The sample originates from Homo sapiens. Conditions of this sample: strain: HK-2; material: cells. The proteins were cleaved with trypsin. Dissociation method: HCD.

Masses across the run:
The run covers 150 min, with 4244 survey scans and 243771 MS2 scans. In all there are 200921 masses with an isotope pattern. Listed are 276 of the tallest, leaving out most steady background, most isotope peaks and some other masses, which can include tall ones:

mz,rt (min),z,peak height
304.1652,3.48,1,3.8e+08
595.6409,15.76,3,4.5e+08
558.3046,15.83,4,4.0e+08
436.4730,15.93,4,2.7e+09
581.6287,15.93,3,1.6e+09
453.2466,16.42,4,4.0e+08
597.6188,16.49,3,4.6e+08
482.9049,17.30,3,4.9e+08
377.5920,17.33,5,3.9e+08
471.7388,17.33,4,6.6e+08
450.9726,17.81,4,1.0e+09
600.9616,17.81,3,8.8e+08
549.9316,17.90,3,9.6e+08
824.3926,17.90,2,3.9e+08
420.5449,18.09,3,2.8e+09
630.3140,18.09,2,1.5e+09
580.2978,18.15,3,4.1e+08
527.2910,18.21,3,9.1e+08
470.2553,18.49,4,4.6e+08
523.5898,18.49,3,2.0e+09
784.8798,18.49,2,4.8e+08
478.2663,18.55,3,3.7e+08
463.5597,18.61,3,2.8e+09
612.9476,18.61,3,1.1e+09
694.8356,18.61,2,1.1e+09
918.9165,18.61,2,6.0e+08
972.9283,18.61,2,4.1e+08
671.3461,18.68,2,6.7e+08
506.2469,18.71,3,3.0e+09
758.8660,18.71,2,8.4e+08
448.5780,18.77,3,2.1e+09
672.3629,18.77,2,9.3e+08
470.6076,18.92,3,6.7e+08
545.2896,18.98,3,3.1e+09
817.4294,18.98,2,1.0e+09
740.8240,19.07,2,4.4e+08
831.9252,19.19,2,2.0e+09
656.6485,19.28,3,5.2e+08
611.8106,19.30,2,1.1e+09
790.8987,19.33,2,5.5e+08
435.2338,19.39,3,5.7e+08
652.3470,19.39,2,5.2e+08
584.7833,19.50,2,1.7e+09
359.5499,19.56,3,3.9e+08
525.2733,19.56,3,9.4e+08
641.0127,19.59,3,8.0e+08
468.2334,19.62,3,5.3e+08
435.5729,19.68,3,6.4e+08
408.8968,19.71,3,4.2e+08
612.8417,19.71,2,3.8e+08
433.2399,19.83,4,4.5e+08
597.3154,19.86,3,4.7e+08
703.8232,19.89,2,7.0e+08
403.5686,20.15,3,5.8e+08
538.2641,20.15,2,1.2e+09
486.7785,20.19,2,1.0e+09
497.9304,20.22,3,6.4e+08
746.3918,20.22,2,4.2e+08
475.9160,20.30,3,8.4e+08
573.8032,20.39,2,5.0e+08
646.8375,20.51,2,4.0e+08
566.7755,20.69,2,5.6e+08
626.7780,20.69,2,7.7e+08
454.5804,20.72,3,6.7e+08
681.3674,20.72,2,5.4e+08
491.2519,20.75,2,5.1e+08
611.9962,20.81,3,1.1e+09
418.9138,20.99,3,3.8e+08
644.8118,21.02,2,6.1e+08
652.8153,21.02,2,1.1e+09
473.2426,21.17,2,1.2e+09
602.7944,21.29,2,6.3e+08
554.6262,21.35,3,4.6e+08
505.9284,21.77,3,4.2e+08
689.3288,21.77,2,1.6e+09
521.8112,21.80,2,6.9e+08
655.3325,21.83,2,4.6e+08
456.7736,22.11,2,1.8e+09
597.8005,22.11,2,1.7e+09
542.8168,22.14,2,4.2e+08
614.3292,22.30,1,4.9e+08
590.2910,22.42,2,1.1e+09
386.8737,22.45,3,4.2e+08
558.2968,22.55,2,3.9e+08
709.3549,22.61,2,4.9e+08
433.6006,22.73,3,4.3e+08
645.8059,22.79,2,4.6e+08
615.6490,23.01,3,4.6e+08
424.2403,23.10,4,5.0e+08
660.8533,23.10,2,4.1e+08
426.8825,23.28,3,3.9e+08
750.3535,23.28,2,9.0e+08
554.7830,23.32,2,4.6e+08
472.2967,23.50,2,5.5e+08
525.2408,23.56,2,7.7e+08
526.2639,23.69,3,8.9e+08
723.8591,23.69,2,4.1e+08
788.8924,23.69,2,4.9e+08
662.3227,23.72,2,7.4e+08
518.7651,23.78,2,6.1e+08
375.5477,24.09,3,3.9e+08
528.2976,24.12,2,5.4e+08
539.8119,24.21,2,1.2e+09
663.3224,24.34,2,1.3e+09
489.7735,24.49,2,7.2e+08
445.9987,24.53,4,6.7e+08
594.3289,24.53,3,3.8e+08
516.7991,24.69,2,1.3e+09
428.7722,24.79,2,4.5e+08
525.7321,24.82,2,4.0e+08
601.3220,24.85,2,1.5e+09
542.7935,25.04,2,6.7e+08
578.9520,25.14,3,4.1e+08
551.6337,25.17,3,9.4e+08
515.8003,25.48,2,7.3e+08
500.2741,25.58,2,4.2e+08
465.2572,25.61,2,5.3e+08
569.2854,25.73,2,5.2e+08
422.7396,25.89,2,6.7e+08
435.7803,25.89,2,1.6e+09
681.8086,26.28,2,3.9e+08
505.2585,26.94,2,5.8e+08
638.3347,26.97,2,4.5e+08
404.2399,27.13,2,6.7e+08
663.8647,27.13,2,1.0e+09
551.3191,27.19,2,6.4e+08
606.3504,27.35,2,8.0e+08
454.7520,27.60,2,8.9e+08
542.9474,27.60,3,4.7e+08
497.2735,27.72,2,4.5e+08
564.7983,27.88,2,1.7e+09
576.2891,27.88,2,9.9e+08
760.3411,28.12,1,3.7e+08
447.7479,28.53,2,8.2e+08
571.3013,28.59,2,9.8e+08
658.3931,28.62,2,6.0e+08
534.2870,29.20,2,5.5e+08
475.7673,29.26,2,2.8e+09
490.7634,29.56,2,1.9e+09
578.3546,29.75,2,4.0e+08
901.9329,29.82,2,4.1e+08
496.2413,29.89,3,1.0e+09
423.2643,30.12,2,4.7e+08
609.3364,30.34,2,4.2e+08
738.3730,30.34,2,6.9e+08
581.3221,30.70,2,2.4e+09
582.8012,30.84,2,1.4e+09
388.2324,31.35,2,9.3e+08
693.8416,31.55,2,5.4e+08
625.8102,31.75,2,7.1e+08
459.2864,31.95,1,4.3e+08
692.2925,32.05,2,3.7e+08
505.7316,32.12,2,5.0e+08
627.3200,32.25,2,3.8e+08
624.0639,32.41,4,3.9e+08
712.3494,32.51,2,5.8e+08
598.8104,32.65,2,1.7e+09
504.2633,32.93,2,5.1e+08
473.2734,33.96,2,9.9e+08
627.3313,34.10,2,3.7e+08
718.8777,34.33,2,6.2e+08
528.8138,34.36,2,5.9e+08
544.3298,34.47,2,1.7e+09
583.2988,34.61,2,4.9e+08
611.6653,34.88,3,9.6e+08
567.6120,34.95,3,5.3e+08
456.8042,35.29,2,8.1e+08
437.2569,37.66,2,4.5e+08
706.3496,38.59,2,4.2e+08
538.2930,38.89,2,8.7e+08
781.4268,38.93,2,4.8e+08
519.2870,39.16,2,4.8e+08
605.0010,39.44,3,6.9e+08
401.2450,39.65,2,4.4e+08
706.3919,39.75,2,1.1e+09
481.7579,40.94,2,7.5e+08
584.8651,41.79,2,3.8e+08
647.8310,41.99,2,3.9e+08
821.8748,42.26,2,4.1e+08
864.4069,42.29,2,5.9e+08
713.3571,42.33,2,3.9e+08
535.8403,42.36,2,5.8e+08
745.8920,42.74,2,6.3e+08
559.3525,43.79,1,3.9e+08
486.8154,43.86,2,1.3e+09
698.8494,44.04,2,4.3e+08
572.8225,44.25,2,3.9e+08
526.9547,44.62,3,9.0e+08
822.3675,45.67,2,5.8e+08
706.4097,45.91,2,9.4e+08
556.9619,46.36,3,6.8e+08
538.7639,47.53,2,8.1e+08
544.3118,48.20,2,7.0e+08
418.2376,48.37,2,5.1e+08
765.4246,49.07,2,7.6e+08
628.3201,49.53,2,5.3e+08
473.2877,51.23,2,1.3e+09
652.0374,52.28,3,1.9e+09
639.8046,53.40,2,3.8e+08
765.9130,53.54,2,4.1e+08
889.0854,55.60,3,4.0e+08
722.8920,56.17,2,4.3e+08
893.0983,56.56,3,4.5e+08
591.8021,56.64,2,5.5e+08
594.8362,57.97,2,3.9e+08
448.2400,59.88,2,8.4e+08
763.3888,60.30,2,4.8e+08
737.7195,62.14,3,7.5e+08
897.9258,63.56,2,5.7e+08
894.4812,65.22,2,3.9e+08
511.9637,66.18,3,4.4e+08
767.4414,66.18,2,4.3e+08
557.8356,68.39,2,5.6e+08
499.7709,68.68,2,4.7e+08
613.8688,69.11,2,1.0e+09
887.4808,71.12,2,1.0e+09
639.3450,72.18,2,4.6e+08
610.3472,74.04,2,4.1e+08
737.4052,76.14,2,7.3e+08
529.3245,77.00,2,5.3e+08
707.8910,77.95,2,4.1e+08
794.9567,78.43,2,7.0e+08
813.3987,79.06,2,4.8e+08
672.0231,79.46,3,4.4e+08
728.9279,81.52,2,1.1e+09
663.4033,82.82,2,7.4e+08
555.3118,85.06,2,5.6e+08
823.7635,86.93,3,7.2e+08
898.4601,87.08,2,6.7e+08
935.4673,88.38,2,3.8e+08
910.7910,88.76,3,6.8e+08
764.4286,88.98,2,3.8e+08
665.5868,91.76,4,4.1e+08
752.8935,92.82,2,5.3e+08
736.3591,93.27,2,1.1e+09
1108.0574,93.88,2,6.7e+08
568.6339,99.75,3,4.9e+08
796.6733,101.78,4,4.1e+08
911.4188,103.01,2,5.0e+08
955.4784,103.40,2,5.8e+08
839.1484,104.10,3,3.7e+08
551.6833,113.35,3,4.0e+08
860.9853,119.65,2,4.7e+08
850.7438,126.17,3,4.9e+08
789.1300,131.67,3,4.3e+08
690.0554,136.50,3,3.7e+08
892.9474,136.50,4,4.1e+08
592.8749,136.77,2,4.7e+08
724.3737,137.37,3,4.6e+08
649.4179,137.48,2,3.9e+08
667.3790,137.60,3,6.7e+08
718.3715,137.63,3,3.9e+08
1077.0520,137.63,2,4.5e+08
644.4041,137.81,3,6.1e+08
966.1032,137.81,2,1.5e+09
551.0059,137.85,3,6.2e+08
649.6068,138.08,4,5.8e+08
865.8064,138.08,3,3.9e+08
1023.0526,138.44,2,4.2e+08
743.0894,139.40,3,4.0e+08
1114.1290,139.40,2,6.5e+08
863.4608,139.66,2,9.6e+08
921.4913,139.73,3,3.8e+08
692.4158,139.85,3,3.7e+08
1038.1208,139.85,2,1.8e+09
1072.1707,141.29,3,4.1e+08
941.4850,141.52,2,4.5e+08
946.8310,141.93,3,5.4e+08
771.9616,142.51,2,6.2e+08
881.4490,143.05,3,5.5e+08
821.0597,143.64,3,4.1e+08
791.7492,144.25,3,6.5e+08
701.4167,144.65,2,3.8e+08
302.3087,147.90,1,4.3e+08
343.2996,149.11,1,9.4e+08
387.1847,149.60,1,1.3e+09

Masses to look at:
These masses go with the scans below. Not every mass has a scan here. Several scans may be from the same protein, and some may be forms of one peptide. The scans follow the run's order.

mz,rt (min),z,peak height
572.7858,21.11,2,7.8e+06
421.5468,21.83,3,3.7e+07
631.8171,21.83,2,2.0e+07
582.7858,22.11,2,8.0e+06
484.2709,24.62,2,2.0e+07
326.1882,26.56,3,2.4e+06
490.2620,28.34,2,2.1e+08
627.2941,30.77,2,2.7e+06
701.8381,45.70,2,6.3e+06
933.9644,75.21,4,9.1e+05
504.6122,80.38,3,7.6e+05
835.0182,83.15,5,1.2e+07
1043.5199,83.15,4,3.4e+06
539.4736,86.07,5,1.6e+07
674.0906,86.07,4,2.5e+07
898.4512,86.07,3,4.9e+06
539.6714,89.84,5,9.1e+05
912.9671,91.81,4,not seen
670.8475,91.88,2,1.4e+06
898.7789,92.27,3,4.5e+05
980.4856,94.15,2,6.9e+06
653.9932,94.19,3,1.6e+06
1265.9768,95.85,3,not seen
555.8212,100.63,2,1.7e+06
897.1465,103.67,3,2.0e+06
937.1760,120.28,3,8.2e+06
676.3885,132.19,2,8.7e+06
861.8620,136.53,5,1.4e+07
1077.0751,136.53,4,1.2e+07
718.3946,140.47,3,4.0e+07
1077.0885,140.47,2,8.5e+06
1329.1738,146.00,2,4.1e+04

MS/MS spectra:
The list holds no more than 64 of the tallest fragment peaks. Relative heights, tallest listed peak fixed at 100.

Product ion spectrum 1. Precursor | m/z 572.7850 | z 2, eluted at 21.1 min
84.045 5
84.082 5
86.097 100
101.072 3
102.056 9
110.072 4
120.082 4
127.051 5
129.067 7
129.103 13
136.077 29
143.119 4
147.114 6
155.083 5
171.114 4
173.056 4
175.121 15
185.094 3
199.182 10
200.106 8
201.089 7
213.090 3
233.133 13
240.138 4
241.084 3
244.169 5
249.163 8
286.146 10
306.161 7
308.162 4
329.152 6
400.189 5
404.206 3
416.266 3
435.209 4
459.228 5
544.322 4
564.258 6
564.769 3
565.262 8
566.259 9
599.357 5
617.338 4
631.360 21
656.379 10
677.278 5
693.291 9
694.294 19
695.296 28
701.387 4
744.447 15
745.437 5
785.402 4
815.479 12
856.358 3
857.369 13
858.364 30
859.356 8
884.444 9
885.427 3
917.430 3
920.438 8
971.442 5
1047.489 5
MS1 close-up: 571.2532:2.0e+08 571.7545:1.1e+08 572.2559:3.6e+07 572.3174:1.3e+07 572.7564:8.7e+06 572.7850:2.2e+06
Top candidate: ETEEGPDVLR - 70%
Protein: Protein transport protein Sec23A (SEC23A, Q15436), if the peptide is right
Ion assignments:
| m/z | ion |
|---|---|
| 84.045 | imm E-H2O |
| 86.097 | imm L/I |
| 102.056 | a1 |
| 175.121 | y1 |
| 213.090 | b2-H2O |
| 599.357 | y5 |
| 656.379 | y6 |
| 857.369 | b8 |

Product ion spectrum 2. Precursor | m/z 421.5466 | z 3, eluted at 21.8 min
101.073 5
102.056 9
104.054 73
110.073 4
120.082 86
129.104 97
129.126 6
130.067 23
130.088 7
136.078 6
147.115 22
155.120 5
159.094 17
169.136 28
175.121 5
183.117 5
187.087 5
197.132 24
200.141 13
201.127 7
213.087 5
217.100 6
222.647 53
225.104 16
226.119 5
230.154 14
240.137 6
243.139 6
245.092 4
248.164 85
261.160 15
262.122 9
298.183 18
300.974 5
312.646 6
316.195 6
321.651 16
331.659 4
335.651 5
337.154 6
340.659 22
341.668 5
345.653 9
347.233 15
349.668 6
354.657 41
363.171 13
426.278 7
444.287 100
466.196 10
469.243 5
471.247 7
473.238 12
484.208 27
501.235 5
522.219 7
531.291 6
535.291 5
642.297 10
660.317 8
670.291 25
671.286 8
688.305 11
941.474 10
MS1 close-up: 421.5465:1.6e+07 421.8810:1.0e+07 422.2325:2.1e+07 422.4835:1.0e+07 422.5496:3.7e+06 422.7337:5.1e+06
Top candidate: EDKEWMPVTK - 99%
Protein: Small ribosomal subunit protein uS5 (RPS2, P15880)
Ion assignments:
| m/z | ion |
|---|---|
| 102.056 | a1 |
| 104.054 | imm M |
| 129.104 | y1-H2O |
| 130.088 | y1-NH3 |
| 147.115 | y1 |
| 159.094 | imm W |
| 169.136 | internal PV-CO |
| 183.117 | internal VT-H2O |
| 197.132 | internal PV |
| 201.127 | internal VT |
| 222.647 | y4^2 |
| 230.154 | y2-H2O |
| 248.164 | y2 |
| 335.651 | b5-H2O^2 |
| 347.233 | y3 |
| 426.278 | y4-H2O |
| 444.287 | y4 |
| 484.208 | b4-H2O |
| 670.291 | b5-H2O |
| 688.305 | b5 |

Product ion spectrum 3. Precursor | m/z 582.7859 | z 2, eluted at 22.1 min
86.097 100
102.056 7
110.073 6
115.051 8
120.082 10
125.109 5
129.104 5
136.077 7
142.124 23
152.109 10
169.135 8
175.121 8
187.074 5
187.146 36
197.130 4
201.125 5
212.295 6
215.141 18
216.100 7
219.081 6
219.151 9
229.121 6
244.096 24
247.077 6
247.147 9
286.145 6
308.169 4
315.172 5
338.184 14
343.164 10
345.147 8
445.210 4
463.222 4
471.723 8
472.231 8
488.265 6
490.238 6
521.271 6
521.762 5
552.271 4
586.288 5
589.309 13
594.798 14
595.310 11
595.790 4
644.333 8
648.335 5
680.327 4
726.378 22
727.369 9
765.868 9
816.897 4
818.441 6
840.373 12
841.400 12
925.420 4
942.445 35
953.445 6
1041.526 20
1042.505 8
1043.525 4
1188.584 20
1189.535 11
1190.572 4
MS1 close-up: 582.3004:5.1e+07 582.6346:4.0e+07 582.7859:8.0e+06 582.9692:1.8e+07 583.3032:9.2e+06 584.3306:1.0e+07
Top candidate: NPLC[Carbamidomethyl]QVDYR - 85%
Protein: Protein transport protein Sec23A (SEC23A, Q15436) (or a close relative)
Ion assignments:
| m/z | ion |
|---|---|
| 86.097 | imm L/I |
| 136.077 | imm Y |
| 175.121 | y1 |
| 338.184 | y2 |
| 343.164 | internal QVD |
| 552.271 | y4 |
| 680.327 | y5 |
| 840.373 | y6 |
| 953.445 | y7 |

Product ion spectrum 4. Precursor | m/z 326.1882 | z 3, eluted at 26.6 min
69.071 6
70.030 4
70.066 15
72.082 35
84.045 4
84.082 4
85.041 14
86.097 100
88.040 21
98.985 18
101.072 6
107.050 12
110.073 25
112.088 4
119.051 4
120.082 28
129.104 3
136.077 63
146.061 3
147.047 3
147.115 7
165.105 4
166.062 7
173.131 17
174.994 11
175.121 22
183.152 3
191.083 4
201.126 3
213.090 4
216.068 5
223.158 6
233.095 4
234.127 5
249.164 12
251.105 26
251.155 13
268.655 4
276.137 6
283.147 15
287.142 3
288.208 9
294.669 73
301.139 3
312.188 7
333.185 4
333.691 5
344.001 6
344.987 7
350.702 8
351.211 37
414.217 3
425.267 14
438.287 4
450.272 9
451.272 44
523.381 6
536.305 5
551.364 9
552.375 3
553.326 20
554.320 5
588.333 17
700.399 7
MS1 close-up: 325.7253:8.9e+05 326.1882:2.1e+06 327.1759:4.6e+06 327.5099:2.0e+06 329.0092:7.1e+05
Top candidate: IYFQLHR - 60%
Protein: Transcription intermediary factor 1-beta (TRIM28, Q13263), if the peptide is right
Ion assignments:
| m/z | ion |
|---|---|
| 84.045 | imm Q-NH3 |
| 86.097 | imm L/I |
| 101.072 | imm Q |
| 110.073 | imm H |
| 112.088 | imm R-NH3 |
| 120.082 | imm F |
| 136.077 | imm Y |
| 175.121 | y1 |
| 249.164 | a2 |
| 268.655 | y4-NH3^2 |
| 350.702 | y5^2 |
| 425.267 | y3 |
| 536.305 | y4-NH3 |
| 553.326 | y4 |
| 700.399 | y5 |

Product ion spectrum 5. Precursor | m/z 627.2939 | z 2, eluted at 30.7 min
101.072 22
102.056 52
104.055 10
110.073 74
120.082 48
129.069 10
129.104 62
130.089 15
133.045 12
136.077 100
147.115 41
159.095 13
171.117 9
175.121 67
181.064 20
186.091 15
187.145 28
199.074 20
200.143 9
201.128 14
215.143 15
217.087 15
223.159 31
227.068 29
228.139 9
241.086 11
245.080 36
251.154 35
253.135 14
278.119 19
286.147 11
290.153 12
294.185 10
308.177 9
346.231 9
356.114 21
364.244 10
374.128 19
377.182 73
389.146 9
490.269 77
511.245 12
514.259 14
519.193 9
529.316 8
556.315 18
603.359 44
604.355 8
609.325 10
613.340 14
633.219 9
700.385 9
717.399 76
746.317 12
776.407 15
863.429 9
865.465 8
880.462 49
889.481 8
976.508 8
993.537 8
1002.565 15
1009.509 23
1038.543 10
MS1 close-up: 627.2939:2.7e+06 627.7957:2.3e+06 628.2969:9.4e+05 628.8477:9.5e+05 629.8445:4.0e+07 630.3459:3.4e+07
Top candidate: EDEYNLLSDR - 99%
Protein: Protein Niban 1 (NIBAN1, Q9BZQ8)
Ion assignments:
| m/z | ion |
|---|---|
| 102.056 | a1 |
| 136.077 | imm Y |
| 175.121 | y1 |
| 200.143 | internal NL-CO |
| 201.128 | internal LS |
| 217.087 | a2 |
| 227.068 | b2-H2O |
| 228.139 | internal NL |
| 245.080 | b2 |
| 278.119 | internal YN |
| 290.153 | y2 |
| 356.114 | b3-H2O |
| 374.128 | b3 |
| 377.182 | y3 |
| 490.269 | y4 |
| 603.359 | y5 |
| 633.219 | b5-H2O |
| 717.399 | y6 |
| 880.462 | y7 |
| 1009.509 | y8 |

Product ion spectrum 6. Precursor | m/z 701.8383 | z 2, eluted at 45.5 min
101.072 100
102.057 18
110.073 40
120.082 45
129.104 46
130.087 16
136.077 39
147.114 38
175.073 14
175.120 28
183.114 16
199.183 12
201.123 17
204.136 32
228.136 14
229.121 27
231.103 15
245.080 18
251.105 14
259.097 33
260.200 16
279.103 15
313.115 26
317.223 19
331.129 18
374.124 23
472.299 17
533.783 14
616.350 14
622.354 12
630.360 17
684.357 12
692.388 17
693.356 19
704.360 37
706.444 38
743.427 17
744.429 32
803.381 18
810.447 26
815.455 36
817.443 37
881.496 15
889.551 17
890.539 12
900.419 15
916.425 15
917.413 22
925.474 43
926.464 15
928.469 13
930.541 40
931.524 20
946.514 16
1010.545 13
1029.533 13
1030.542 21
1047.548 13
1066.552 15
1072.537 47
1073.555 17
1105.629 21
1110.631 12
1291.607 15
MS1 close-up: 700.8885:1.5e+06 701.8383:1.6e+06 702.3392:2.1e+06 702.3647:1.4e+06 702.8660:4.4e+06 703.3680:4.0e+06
Top candidate: DSQFDSTTGFLGK - 99%
Protein: BET1 homolog (BET1, O15155)
Ion assignments:
| m/z | ion |
|---|---|
| 101.072 | imm Q |
| 120.082 | imm F |
| 129.104 | y1-H2O |
| 130.087 | y1-NH3 |
| 147.114 | y1 |
| 175.073 | a2 |
| 204.136 | y2 |
| 313.115 | b3-H2O |
| 317.223 | y3 |
| 331.129 | b3 |
| 622.354 | y6 |
| 810.447 | y8 |
| 925.474 | y9 |
| 1072.537 | y10 |

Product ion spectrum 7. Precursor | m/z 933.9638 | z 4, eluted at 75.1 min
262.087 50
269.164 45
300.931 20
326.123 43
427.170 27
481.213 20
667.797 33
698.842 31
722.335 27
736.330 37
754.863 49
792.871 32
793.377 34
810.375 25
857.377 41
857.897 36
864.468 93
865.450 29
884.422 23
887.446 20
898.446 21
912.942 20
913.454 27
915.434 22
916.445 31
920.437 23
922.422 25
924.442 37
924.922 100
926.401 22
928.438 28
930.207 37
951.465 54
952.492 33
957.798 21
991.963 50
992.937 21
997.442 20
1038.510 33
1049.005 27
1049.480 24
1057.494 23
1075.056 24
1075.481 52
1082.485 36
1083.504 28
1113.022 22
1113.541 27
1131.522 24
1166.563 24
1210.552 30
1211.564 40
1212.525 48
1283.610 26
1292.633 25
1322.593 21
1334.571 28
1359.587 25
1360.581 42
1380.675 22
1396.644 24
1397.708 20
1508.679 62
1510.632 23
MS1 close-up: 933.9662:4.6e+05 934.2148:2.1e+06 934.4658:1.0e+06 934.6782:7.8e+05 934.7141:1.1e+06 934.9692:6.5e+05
Top candidate: NTVHDQEHIMEHLEGVINKPEAEMSPQELQLH - 90%
Protein: Multiple coagulation factor deficiency protein 2 (MCFD2, Q8NI22)
Ion assignments:
| m/z | ion |
|---|---|
| 269.164 | y2 |
| 481.213 | b8^2 |
| 667.797 | b11^2 |
| 736.330 | b12^2 |
| 754.863 | y13^2 |
| 792.871 | b13^2 |
| 793.377 | b13^2 M+1 |
| 810.375 | y14-NH3^2 |
| 857.377 | b14^2 |
| 864.468 | y7 |
| 884.422 | b23^3 |
| 991.963 | b17^2 |
| 1049.005 | b18^2 |
| 1113.022 | b19^2 |
| 1211.564 | y10 |
| 1334.571 | b11 |
| 1508.679 | y13 |

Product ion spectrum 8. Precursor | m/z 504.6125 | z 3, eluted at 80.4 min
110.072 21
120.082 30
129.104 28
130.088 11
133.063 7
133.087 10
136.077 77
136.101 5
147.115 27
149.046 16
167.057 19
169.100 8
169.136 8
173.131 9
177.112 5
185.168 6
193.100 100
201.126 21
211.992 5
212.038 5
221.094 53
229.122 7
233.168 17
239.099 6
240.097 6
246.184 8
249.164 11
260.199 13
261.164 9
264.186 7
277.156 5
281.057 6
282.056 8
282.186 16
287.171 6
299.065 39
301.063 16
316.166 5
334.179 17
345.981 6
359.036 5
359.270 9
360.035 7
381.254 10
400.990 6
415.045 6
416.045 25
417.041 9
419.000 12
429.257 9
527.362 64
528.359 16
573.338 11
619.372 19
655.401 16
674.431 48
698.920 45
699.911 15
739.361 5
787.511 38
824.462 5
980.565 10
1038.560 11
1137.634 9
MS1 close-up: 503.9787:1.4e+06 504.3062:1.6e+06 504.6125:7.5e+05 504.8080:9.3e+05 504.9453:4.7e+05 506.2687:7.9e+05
Top candidate: not identified

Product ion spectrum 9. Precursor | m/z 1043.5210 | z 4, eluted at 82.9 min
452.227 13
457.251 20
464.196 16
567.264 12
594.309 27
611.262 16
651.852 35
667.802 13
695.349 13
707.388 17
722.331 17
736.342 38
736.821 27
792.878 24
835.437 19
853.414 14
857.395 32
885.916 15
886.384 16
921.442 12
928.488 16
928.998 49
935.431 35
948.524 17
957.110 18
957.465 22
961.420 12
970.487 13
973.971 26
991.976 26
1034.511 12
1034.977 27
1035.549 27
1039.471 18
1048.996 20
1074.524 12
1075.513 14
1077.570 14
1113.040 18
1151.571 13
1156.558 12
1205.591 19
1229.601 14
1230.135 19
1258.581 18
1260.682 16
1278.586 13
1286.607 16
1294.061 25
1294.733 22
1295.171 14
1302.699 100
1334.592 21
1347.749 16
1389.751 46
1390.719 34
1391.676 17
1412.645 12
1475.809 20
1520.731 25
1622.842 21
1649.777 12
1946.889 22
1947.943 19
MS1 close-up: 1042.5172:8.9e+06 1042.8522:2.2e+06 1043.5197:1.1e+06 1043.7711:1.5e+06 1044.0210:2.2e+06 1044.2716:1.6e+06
Compared with scan 7, the neutral mass is about 438.23 Da heavier. The peaks in common include scan 7's b11, b11^2, b13^2, b14^2, b17^2, b18^2 and b19^2. Shifted by that mass, divided by the ion's charge: that scan's y2 to 707.388 (y5 here), y7 to 1302.699 (y10 here), y10 to 1649.777 (y13 here), y13^2 to 973.971 (y16^2 here).
Top candidate: NTVHDQEHIMEHLEGVINKPEAEMSPQELQLHYFK - 99%
Protein: Multiple coagulation factor deficiency protein 2 (MCFD2, Q8NI22)
Ion assignments:
| m/z | ion |
|---|---|
| 452.227 | b4 |
| 457.251 | y3 |
| 594.309 | y4 |
| 651.852 | y10^2 |
| 667.802 | b11^2 |
| 695.349 | y11^2 |
| 707.388 | y5 |
| 792.878 | b13^2 |
| 835.437 | y6 |
| 857.395 | b14^2 |
| 935.431 | b16^2 |
| 948.524 | y7 |
| 957.110 | b25^3 |
| 961.420 | b8 |
| 973.971 | y16^2 |
| 991.976 | b17^2 |
| 1048.996 | b18^2 |
| 1077.570 | y8 |
| 1113.040 | b19^2 |
| 1151.571 | y19^2 |
| 1302.699 | y10 |
| 1334.592 | b11 |
| 1391.676 | b24^2 |
| 1520.731 | y12 |
| 1649.777 | y13 |

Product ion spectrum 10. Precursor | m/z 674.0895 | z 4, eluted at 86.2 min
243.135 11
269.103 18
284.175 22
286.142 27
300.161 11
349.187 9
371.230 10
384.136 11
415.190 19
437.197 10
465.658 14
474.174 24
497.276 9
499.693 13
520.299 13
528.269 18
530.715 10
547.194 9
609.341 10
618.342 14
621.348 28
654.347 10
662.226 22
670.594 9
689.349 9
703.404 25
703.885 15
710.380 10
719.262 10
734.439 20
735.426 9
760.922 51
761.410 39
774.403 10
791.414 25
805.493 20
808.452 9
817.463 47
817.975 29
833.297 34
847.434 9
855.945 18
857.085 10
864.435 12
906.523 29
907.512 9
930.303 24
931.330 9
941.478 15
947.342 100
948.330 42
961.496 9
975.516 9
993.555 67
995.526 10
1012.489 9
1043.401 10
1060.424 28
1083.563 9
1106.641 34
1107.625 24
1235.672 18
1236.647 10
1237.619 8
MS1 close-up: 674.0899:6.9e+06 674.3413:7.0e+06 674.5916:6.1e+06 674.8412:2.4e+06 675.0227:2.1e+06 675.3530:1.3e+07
Top candidate: MHDYDGNNLLDGLELSTAITHVHK - 99%
Protein: Multiple coagulation factor deficiency protein 2 (MCFD2, Q8NI22)
Ion assignments:
| m/z | ion |
|---|---|
| 243.135 | internal LE |
| 269.103 | b2 |
| 284.175 | y2 |
| 286.142 | internal LDG |
| 384.136 | b3 |
| 465.658 | b8-NH3^2 |
| 474.174 | b8^2 |
| 497.276 | y9^2 |
| 520.299 | y4 |
| 530.715 | b9^2 |
| 547.194 | b4 |
| 609.341 | y11-H2O^2 |
| 618.342 | y11^2 |
| 621.348 | y5 |
| 662.226 | b5 |
| 703.404 | y13^2 |
| 719.262 | b6 |
| 734.439 | y6 |
| 760.922 | y14^2 |
| 808.452 | y15-H2O^2 |
| 817.463 | y15^2 |
| 833.297 | b7 |
| 906.523 | y8 |
| 930.303 | b8-NH3 |
| 947.342 | b8 |
| 993.555 | y9 |
| 1043.401 | b9-NH3 |
| 1060.424 | b9 |
| 1106.641 | y10 |
| 1235.672 | y11 |

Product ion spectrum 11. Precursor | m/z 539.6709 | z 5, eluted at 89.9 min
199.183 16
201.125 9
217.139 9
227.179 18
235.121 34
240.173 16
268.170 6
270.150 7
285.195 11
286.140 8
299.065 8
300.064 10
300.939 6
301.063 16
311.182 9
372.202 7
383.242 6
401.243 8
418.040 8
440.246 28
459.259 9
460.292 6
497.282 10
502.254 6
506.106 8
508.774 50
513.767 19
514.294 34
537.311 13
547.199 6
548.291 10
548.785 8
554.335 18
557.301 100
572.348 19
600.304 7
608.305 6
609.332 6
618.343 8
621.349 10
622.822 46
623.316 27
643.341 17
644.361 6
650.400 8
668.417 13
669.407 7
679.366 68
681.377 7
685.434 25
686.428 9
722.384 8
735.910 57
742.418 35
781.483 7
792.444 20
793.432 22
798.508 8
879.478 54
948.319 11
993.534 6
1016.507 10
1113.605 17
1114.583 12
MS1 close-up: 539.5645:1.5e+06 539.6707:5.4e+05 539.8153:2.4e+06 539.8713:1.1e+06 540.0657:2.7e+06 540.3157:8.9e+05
Top candidate: no confident match

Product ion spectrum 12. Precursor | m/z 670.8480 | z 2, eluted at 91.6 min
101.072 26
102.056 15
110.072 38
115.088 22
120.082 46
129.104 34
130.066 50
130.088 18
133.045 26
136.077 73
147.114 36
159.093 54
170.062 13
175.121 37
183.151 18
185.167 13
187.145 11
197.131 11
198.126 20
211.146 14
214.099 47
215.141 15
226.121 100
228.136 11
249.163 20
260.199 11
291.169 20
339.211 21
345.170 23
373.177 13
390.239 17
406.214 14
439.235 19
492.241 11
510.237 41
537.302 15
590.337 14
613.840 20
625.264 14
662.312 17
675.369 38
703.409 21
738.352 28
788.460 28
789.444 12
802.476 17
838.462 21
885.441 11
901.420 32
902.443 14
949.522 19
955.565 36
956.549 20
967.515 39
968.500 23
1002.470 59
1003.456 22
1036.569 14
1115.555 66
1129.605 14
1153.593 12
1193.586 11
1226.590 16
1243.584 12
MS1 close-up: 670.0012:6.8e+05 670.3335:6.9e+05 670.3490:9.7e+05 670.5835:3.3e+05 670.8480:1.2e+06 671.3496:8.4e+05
Top candidate: SGC[Carbamidomethyl]SFVLALMQK - 80%
Protein: Calpain-1 catalytic subunit (CAPN1, P07384), if the peptide is right
Ion assignments:
| m/z | ion |
|---|---|
| 120.082 | imm F |
| 130.088 | y1-NH3 |
| 147.114 | y1 |
| 406.214 | y3 |
| 590.337 | y5 |
| 703.409 | y6 |
| 802.476 | y7 |
| 1036.569 | y9 |

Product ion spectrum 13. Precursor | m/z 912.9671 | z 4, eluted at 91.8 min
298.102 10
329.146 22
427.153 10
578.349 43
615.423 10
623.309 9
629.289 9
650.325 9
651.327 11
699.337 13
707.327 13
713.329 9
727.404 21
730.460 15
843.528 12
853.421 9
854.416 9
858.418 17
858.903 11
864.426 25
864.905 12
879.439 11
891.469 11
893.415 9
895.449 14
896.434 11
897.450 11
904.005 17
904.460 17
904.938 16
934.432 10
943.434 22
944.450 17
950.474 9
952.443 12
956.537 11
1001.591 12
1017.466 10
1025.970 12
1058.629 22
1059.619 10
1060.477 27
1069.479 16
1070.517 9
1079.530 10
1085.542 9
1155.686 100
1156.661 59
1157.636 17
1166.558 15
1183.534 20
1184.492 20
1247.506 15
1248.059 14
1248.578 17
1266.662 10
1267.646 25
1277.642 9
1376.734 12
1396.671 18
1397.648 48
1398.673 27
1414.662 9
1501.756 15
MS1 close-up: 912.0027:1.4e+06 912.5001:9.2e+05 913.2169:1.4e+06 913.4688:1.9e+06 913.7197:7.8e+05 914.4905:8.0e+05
Top candidate: C[Carbamidomethyl]HEPC[Carbamidomethyl]RPLHQLATDSTFSLDQPGGTLDLTLIR - 90%
Protein: Transcription intermediary factor 1-beta (TRIM28, Q13263)
Ion assignments:
| m/z | ion |
|---|---|
| 298.102 | b2 |
| 578.349 | y11^2 |
| 615.423 | y5 |
| 713.329 | b18^3 |
| 730.460 | y6 |
| 843.528 | y7 |
| 893.415 | b15-NH3^2 |
| 943.434 | b16-H2O^2 |
| 952.443 | b16^2 |
| 1001.591 | y9 |
| 1017.466 | b17-NH3^2 |
| 1025.970 | b17^2 |
| 1058.629 | y10 |
| 1060.477 | b18-H2O^2 |
| 1069.479 | b18^2 |
| 1155.686 | y11 |
| 1183.534 | b20^2 |

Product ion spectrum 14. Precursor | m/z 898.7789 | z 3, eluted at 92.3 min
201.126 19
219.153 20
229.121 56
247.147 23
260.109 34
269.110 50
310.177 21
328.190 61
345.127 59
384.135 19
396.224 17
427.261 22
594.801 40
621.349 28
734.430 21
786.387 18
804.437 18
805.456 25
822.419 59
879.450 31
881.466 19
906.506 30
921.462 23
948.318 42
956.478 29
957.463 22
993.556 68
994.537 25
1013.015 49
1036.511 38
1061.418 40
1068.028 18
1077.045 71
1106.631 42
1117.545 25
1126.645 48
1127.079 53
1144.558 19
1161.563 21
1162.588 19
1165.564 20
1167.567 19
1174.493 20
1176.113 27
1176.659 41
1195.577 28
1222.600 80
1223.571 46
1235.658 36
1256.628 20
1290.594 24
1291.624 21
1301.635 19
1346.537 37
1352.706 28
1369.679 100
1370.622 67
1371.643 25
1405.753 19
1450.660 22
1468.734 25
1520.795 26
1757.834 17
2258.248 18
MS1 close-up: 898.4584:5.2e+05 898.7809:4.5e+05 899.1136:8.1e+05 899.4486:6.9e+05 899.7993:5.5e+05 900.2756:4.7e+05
Compared with scan 10, this peptide measures about 0.99 Da heavier. Recurring here: scan 10's b2, b3, y5, y6, y8, y9, y10 and y11. Shifted by that mass: that scan's b8 to 948.318, b9 to 1061.418.
Top candidate: MHDYDGNN[Deamidated]LLDGLELSTAITHVHK - 70%; alternatively MHDYDGN[Deamidated]NLLDGLELSTAITHVHK - 25%
Same sequence; the site is what is uncertain.
Protein: Multiple coagulation factor deficiency protein 2 (MCFD2, Q8NI22)
Ion assignments under the best match:
| m/z | ion |
|---|---|
| 269.110 | b2 |
| 384.135 | b3 |
| 621.349 | y5 |
| 734.430 | y6 |
| 805.456 | y7 |
| 906.506 | y8 |
| 948.318 | b8 |
| 993.556 | y9 |
| 1061.418 | b9 |
| 1106.631 | y10 |
| 1174.493 | b10 |
| 1235.658 | y11 |
| 1346.537 | b12 |
| 1405.753 | y13 |
| 1520.795 | y14 |

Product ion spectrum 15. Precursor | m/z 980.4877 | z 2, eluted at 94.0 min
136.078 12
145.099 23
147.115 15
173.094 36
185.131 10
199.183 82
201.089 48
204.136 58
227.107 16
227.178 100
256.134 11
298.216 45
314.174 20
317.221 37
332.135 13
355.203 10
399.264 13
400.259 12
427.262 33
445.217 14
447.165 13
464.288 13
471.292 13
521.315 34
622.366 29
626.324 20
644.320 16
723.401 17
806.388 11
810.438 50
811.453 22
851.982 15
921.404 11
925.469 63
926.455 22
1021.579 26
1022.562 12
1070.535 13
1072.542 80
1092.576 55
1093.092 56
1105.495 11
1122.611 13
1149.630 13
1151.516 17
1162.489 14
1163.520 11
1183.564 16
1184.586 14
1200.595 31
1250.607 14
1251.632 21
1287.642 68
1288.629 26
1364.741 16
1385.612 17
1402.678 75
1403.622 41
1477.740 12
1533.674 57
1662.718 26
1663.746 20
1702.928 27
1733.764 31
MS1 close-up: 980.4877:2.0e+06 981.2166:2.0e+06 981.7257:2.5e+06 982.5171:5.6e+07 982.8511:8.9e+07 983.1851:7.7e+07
Relative to scan 6, this peptide measures about 557.30 Da heavier. Shared peaks include that scan's y1, y2, y3, y6, y8, y9 and y10.
Top candidate: LLAEMDSQFDSTTGFLGK - 99%
Protein: BET1 homolog (BET1, O15155)
Ion assignments:
| m/z | ion |
|---|---|
| 147.115 | y1 |
| 173.094 | internal AE-CO |
| 185.131 | internal LA |
| 199.183 | a2 |
| 201.089 | internal AE |
| 204.136 | y2 |
| 227.178 | b2 |
| 298.216 | b3 |
| 314.174 | internal LAE |
| 317.221 | y3 |
| 399.264 | a4 |
| 427.262 | b4 |
| 445.217 | internal LAEM |
| 464.288 | y4 |
| 521.315 | y5 |
| 622.366 | y6 |
| 644.320 | y12^2 |
| 723.401 | y7 |
| 810.438 | y8 |
| 925.469 | y9 |
| 1072.542 | y10 |
| 1183.564 | y11-NH3 |
| 1200.595 | y11 |
| 1287.642 | y12 |
| 1385.612 | y13-NH3 |
| 1402.678 | y13 |
| 1533.674 | y14 |
| 1662.718 | y15 |
| 1733.764 | y16 |

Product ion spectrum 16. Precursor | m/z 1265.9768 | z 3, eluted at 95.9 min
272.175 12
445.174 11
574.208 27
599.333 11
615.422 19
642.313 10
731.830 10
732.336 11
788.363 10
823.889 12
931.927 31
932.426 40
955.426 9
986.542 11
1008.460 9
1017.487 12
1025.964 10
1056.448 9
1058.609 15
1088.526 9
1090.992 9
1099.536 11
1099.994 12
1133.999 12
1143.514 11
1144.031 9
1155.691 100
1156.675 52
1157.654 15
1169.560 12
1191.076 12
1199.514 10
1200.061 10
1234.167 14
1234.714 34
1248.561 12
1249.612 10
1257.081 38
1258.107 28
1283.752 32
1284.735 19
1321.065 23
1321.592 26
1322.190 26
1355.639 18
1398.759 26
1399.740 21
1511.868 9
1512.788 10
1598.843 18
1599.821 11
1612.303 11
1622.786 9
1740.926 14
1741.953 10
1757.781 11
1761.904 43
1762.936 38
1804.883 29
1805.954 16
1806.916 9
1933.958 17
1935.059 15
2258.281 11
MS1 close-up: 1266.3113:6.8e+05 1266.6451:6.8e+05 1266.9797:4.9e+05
Relative to scan 13, this peptide measures about 147.07 Da heavier. Recurring here: that scan's y5, y10 and y11. Moved by the same mass, divided by the ion's charge: scan 13's b16^2 to 1025.964 (b17^2 here), b20^2 to 1257.081 (b21^2 here).
Top candidate: FC[Carbamidomethyl]HEPC[Carbamidomethyl]RPLHQLATDSTFSLDQPGGTLDLTLIR - 90%
Protein: Transcription intermediary factor 1-beta (TRIM28, Q13263)
Ion assignments:
| m/z | ion |
|---|---|
| 574.208 | b4 |
| 615.422 | y5 |
| 731.830 | b11^2 |
| 732.336 | b11^2 M+1 |
| 788.363 | b12^2 |
| 823.889 | b13^2 |
| 931.927 | b15^2 |
| 932.426 | b15^2 M+1 |
| 1025.964 | b17^2 |
| 1058.609 | y10 |
| 1090.992 | b18-NH3^2 |
| 1133.999 | b19-H2O^2 |
| 1155.691 | y11 |
| 1248.561 | b21-NH3^2 |
| 1257.081 | b21^2 |
| 1283.752 | y12 |
| 1398.759 | y13 |
| 1511.868 | y14 |

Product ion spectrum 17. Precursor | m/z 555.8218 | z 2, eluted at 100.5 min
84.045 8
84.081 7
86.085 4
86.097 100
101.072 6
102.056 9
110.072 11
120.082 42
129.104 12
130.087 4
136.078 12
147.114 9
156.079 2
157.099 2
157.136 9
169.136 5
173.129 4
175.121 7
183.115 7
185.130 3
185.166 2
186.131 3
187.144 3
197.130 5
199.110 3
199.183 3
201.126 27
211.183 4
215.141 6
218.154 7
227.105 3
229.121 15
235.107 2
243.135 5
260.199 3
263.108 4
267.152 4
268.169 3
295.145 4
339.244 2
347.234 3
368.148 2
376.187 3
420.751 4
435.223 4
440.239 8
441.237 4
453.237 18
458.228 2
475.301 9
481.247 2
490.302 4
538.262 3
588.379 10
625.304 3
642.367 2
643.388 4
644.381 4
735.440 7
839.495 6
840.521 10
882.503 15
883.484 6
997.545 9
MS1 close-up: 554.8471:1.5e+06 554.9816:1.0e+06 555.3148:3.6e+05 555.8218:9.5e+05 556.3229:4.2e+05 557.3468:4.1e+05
Top candidate: IDFFLGASLK - 99%
Protein: Small ribosomal subunit protein uS5 (RPS2, P15880)
Ion assignments:
| m/z | ion |
|---|---|
| 84.081 | imm K-NH3 |
| 86.097 | imm L/I |
| 120.082 | imm F |
| 129.104 | y1-H2O |
| 130.087 | y1-NH3 |
| 147.114 | y1 |
| 201.126 | a2 |
| 229.121 | b2 |
| 260.199 | y2 |
| 263.108 | internal DF |
| 267.152 | internal FF-CO |
| 295.145 | internal FF |
| 347.234 | y3 |
| 376.187 | b3 |
| 475.301 | y5 |
| 588.379 | y6 |
| 735.440 | y7 |
| 882.503 | y8 |
| 997.545 | y9 |

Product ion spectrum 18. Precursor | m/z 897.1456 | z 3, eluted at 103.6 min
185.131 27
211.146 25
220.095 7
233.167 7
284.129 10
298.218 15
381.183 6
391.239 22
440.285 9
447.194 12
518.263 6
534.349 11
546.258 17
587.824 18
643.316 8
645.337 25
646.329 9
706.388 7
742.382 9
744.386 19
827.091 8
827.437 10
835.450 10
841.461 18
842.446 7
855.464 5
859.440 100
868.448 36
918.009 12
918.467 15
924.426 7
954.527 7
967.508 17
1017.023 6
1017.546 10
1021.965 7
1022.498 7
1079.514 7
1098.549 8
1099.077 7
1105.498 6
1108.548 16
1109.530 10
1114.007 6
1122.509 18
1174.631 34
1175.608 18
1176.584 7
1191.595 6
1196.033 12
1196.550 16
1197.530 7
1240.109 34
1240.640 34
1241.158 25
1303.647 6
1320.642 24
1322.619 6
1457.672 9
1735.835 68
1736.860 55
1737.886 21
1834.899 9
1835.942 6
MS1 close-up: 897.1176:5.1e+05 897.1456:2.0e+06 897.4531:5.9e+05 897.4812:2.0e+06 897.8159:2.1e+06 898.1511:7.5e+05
Top candidate: LPPGEYVVVPSTFEPNKEGDFVLR - 90%
Protein: Calpain-1 catalytic subunit (CAPN1, P07384)
Ion assignments:
| m/z | ion |
|---|---|
| 211.146 | b2 |
| 534.349 | y4 |
| 546.258 | internal PGEYV |
| 587.824 | y10^2 |
| 706.388 | y6 |
| 827.091 | y22^3 |
| 855.464 | b8 |
| 859.440 | y15-H2O^2 |
| 868.448 | y15^2 |
| 954.527 | b9 |
| 967.508 | y17^2 |
| 1017.023 | y18^2 |
| 1098.549 | y19^2 |
| 1174.631 | y10 |
| 1191.595 | y21^2 |
| 1240.109 | y22^2 |
| 1303.647 | y11 |
| 1735.835 | y15 |
| 1834.899 | y16 |

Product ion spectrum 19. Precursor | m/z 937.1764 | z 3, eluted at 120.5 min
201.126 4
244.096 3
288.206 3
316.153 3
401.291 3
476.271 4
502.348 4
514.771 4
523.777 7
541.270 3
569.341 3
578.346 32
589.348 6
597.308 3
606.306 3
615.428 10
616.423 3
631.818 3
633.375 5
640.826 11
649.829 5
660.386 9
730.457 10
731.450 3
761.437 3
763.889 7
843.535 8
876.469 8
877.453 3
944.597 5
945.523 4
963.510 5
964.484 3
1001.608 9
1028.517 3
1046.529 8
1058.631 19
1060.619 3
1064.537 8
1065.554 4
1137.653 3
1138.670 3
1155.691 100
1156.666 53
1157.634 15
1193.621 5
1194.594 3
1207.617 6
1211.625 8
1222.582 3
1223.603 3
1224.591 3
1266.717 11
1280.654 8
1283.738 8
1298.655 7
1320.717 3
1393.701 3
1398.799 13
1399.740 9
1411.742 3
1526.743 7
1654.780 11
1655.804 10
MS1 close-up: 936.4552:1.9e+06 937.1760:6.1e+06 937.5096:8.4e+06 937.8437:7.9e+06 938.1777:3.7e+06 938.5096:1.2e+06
Against scan 13, this peptide measures about 839.33 Da lighter. Recurring here: scan 13's y5, y6, y7, y9, y10, y11 and y11^2. Shifted by that mass, divided by the ion's charge: scan 13's b17^2 to 606.306 (b11^2 here).
Top candidate: PLHQLATDSTFSLDQPGGTLDLTLIR - 99%
Protein: Transcription intermediary factor 1-beta (TRIM28, Q13263)
Ion assignments:
| m/z | ion |
|---|---|
| 201.126 | internal SL |
| 244.096 | internal DQ |
| 288.206 | y2 |
| 316.153 | internal SLD |
| 401.291 | y3 |
| 476.271 | b4 |
| 502.348 | y4 |
| 523.777 | b10-H2O^2 |
| 541.270 | internal PGGTLD |
| 569.341 | y11-H2O^2 |
| 578.346 | y11^2 |
| 589.348 | b5 |
| 597.308 | b11-H2O^2 |
| 606.306 | b11^2 |
| 615.428 | y5 |
| 633.375 | y12-H2O^2 |
| 640.826 | b12-H2O^2 |
| 649.829 | b12^2 |
| 660.386 | b6 |
| 730.457 | y6 |
| 761.437 | b7 |
| 763.889 | b14^2 |
| 843.535 | y7 |
| 876.469 | b8 |
| 944.597 | y8 |
| 963.510 | b9 |
| 1001.608 | y9 |
| 1046.529 | b10-H2O |
| 1058.631 | y10 |
| 1064.537 | b10 |
| 1137.653 | y11-H2O |
| 1138.670 | y11-NH3 |
| 1155.691 | y11 |
| 1193.621 | b11-H2O |
| 1194.594 | b11-NH3 |
| 1211.625 | b11 |
| 1266.717 | y12-NH3 |
| 1280.654 | b12-H2O |
| 1283.738 | y12 |
| 1298.655 | b12 |
| 1393.701 | b13-H2O |
| 1398.799 | y13 |
| 1411.742 | b13 |
| 1526.743 | b14 |
| 1654.780 | b15 |

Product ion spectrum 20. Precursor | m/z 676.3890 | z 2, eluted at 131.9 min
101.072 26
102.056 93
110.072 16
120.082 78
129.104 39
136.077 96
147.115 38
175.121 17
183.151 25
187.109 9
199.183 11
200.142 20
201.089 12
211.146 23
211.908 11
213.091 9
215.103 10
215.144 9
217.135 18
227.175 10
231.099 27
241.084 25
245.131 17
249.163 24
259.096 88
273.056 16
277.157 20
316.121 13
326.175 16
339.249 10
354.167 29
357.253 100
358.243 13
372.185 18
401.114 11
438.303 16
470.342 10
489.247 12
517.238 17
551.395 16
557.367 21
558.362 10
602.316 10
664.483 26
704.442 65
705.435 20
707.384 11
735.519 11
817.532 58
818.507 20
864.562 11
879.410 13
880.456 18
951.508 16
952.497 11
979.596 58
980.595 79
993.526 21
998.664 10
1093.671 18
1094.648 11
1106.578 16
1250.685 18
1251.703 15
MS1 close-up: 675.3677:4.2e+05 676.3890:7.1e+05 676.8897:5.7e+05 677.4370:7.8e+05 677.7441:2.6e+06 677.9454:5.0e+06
Top candidate: EEIYLFSLPIK - 99%
Protein: Small ribosomal subunit protein uS5 (RPS2, P15880)
Ion assignments:
| m/z | ion |
|---|---|
| 102.056 | a1 |
| 120.082 | imm F |
| 129.104 | y1-H2O |
| 136.077 | imm Y |
| 147.115 | y1 |
| 183.151 | internal LP-CO |
| 211.146 | internal LP |
| 231.099 | a2 |
| 241.084 | b2-H2O |
| 249.163 | internal IY-CO |
| 259.096 | b2 |
| 277.157 | internal IY |
| 354.167 | b3-H2O |
| 357.253 | y3 |
| 372.185 | b3 |
| 470.342 | y4 |
| 517.238 | b4-H2O |
| 557.367 | y5 |
| 704.442 | y6 |
| 817.532 | y7 |
| 980.595 | y8 |
| 1093.671 | y9 |

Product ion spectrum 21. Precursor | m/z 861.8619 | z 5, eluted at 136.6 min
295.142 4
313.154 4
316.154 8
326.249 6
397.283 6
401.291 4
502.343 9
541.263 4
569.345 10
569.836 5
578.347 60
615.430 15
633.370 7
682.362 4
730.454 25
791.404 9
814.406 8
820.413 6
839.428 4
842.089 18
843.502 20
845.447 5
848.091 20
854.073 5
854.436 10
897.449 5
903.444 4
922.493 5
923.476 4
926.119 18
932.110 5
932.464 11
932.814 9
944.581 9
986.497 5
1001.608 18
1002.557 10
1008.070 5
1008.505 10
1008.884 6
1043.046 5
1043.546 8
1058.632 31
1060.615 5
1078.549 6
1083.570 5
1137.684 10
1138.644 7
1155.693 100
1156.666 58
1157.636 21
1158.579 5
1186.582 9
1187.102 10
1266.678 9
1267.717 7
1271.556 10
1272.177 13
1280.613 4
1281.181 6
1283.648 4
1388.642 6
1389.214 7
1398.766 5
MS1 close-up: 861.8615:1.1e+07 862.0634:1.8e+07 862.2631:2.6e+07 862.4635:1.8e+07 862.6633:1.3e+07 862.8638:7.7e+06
Relative to scan 16, this peptide measures about 509.36 Da heavier. Recurring here: that scan's y5, y10, y11 and y13. Shifted by that mass, divided by the ion's charge: that scan's b4 to 1083.570 (b9 here), b11^2 to 986.497 (b16^2 here), b12^2 to 1043.046 (b17^2 here), b13^2 to 1078.549 (b18^2 here).
Top candidate: VLLALFC[Carbamidomethyl]HEPC[Carbamidomethyl]RPLHQLATDSTFSLDQPGGTLDLTLIR - 90%
Protein: Transcription intermediary factor 1-beta (TRIM28, Q13263)
Ion assignments:
| m/z | ion |
|---|---|
| 313.154 | internal PGGT |
| 316.154 | internal SLD |
| 326.249 | b3 |
| 397.283 | b4 |
| 401.291 | y3 |
| 502.343 | y4 |
| 541.263 | internal PGGTLD |
| 569.345 | y11-H2O^2 |
| 569.836 | y11-NH3^2 |
| 578.347 | y11^2 |
| 615.430 | y5 |
| 633.370 | y12-H2O^2 |
| 730.454 | y6 |
| 791.404 | b20^3 |
| 820.413 | b21^3 |
| 845.447 | b14-NH3^2 |
| 922.493 | b15^2 |
| 944.581 | y8 |
| 986.497 | b16^2 |
| 1001.608 | y9 |
| 1043.046 | b17^2 |
| 1043.546 | b17^2 M+1 |
| 1058.632 | y10 |
| 1078.549 | b18^2 |
| 1083.570 | b9 |
| 1137.684 | y11-H2O |
| 1138.644 | y11-NH3 |
| 1155.693 | y11 |
| 1186.582 | b20^2 |
| 1389.214 | b24-NH3^2 |
| 1398.766 | y13 |

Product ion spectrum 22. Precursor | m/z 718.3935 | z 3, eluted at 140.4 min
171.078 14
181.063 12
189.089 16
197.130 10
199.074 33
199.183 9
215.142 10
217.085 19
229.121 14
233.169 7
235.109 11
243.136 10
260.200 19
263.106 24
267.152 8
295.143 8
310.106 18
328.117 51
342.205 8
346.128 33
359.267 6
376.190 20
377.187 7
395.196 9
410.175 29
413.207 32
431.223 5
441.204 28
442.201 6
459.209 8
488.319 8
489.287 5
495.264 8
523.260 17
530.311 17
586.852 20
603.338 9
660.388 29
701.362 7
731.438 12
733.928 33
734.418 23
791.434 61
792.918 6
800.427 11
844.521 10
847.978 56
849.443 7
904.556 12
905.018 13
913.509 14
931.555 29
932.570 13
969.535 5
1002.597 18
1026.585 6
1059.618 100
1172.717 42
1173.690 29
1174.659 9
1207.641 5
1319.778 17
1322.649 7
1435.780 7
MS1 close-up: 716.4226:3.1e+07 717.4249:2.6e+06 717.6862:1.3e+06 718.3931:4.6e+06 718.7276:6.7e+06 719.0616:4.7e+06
Top candidate: ESEIIDFFLGASLKDEVLK - 99%
Protein: Small ribosomal subunit protein uS5 (RPS2, P15880)
Ion assignments:
| m/z | ion |
|---|---|
| 189.089 | a2 |
| 199.074 | b2-H2O |
| 215.142 | internal EI-CO |
| 217.085 | b2 |
| 229.121 | internal ID |
| 235.109 | internal DF-CO |
| 243.136 | internal EI |
| 260.200 | y2 |
| 263.106 | internal DF |
| 328.117 | b3-H2O |
| 342.205 | internal IID |
| 346.128 | b3 |
| 359.267 | y3 |
| 376.190 | internal IDF |
| 410.175 | internal DFF |
| 441.204 | b4-H2O |
| 459.209 | b4 |
| 488.319 | y4 |
| 523.260 | internal IDFF |
| 530.311 | y10^2 |
| 586.852 | y11^2 |
| 603.338 | y5 |
| 660.388 | y12^2 |
| 731.438 | y6 |
| 733.928 | y13^2 |
| 791.434 | y14^2 |
| 844.521 | y7 |
| 847.978 | y15^2 |
| 931.555 | y8 |
| 1002.597 | y9 |
| 1059.618 | y10 |
| 1172.717 | y11 |
| 1319.778 | y12 |

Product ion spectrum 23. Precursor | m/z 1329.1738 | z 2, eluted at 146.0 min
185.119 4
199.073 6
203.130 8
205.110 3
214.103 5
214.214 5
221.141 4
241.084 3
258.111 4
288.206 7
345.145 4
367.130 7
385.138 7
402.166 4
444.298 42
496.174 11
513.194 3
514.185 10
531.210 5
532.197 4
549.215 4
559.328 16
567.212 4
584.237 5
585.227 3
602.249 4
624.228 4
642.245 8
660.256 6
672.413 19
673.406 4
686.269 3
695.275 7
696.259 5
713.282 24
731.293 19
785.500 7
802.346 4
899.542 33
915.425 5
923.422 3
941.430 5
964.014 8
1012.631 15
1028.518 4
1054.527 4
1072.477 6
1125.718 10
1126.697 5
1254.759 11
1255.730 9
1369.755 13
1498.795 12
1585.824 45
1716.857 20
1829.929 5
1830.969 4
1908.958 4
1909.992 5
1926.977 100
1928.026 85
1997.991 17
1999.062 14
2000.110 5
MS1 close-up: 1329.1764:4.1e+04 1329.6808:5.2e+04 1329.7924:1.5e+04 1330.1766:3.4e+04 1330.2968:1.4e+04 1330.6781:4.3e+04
Top candidate: EEGSEQAPLMSEDELINIIDGVLR - 99%
Protein: Multiple coagulation factor deficiency protein 2 (MCFD2, Q8NI22)
Ion assignments:
| m/z | ion |
|---|---|
| 241.084 | b2-H2O |
| 258.111 | internal EQ |
| 288.206 | y2 |
| 345.145 | internal SEQ |
| 385.138 | b4-H2O |
| 402.166 | internal GSEQ |
| 444.298 | y4 |
| 514.185 | b5-H2O |
| 532.197 | b5 |
| 559.328 | y5 |
| 642.245 | b6-H2O |
| 660.256 | b6 |
| 672.413 | y6 |
| 713.282 | b7-H2O |
| 731.293 | b7 |
| 785.500 | y7 |
| 899.542 | y8 |
| 923.422 | b9-H2O |
| 941.430 | b9 |
| 964.014 | y17^2 |
| 1012.631 | y9 |
| 1072.477 | b10 |
| 1125.718 | y10 |
| 1254.759 | y11 |
| 1909.992 | y17-NH3 |

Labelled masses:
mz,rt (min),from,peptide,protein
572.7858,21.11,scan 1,ETEEGPDVLR (uncertain),"SEC23A, if the peptide is right"
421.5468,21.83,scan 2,EDKEWMPVTK,RPS2
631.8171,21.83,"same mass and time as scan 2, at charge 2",EDKEWMPVTK,RPS2
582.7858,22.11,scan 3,NPLC[Carbamidomethyl]QVDYR,SEC23A (or a close relative)
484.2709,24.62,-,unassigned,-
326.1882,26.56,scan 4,IYFQLHR (uncertain),"TRIM28, if the peptide is right"
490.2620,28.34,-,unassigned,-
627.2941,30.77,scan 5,EDEYNLLSDR,NIBAN1
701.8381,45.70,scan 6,DSQFDSTTGFLGK,BET1
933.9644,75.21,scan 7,NTVHDQEHIMEHLEGVINKPEAEMSPQELQLH,MCFD2
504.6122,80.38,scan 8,unassigned,-
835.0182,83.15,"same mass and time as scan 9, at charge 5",NTVHDQEHIMEHLEGVINKPEAEMSPQELQLHYFK,MCFD2
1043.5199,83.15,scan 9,NTVHDQEHIMEHLEGVINKPEAEMSPQELQLHYFK,MCFD2
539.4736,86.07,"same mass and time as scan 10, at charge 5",MHDYDGNNLLDGLELSTAITHVHK,MCFD2
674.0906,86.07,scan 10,MHDYDGNNLLDGLELSTAITHVHK,MCFD2
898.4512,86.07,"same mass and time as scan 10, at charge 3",MHDYDGNNLLDGLELSTAITHVHK,MCFD2
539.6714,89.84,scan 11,unassigned,-
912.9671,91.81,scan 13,C[Carbamidomethyl]HEPC[Carbamidomethyl]RPLHQLATDSTFSLDQPGGTLDLTLIR,TRIM28
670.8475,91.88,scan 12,SGC[Carbamidomethyl]SFVLALMQK (uncertain),"CAPN1, if the peptide is right"
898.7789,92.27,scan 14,MHDYDGNN[Deamidated]LLDGLELSTAITHVHK (site uncertain),MCFD2
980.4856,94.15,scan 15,LLAEMDSQFDSTTGFLGK,BET1
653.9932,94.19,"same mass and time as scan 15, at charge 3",LLAEMDSQFDSTTGFLGK,BET1
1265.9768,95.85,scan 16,FC[Carbamidomethyl]HEPC[Carbamidomethyl]RPLHQLATDSTFSLDQPGGTLDLTLIR,TRIM28
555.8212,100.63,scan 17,IDFFLGASLK,RPS2
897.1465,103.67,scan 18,LPPGEYVVVPSTFEPNKEGDFVLR,CAPN1
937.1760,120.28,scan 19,PLHQLATDSTFSLDQPGGTLDLTLIR,TRIM28
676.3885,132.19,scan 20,EEIYLFSLPIK,RPS2
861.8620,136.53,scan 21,VLLALFC[Carbamidomethyl]HEPC[Carbamidomethyl]RPLHQLATDSTFSLDQPGGTLDLTLIR,TRIM28
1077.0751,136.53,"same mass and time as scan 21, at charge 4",VLLALFC[Carbamidomethyl]HEPC[Carbamidomethyl]RPLHQLATDSTFSLDQPGGTLDLTLIR,TRIM28
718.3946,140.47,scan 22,ESEIIDFFLGASLKDEVLK,RPS2
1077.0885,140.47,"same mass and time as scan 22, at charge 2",ESEIIDFFLGASLKDEVLK,RPS2
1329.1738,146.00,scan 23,EEGSEQAPLMSEDELINIIDGVLR,MCFD2

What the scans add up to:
- Scans 2, 17, 20 and 22: 4 peptides of Small ribosomal subunit protein uS5 (RPS2, P15880). These scans cover residues 56-65 and 79-108 of its 293 residues.
- Scans 6 and 15: 2 peptides of BET1 homolog (BET1, O15155). These scans cover residues 63-80 of its 118 residues.
- Scans 7, 9, 10, 14 and 23: 4 peptides of Multiple coagulation factor deficiency protein 2 (MCFD2, Q8NI22). These scans cover residues 44-126 of its 146 residues.
- Scans 13, 16, 19 and 21: 4 peptides of Transcription intermediary factor 1-beta (TRIM28, Q13263). These scans cover residues 707-744 of its 835 residues. Scan 4 may belong here too.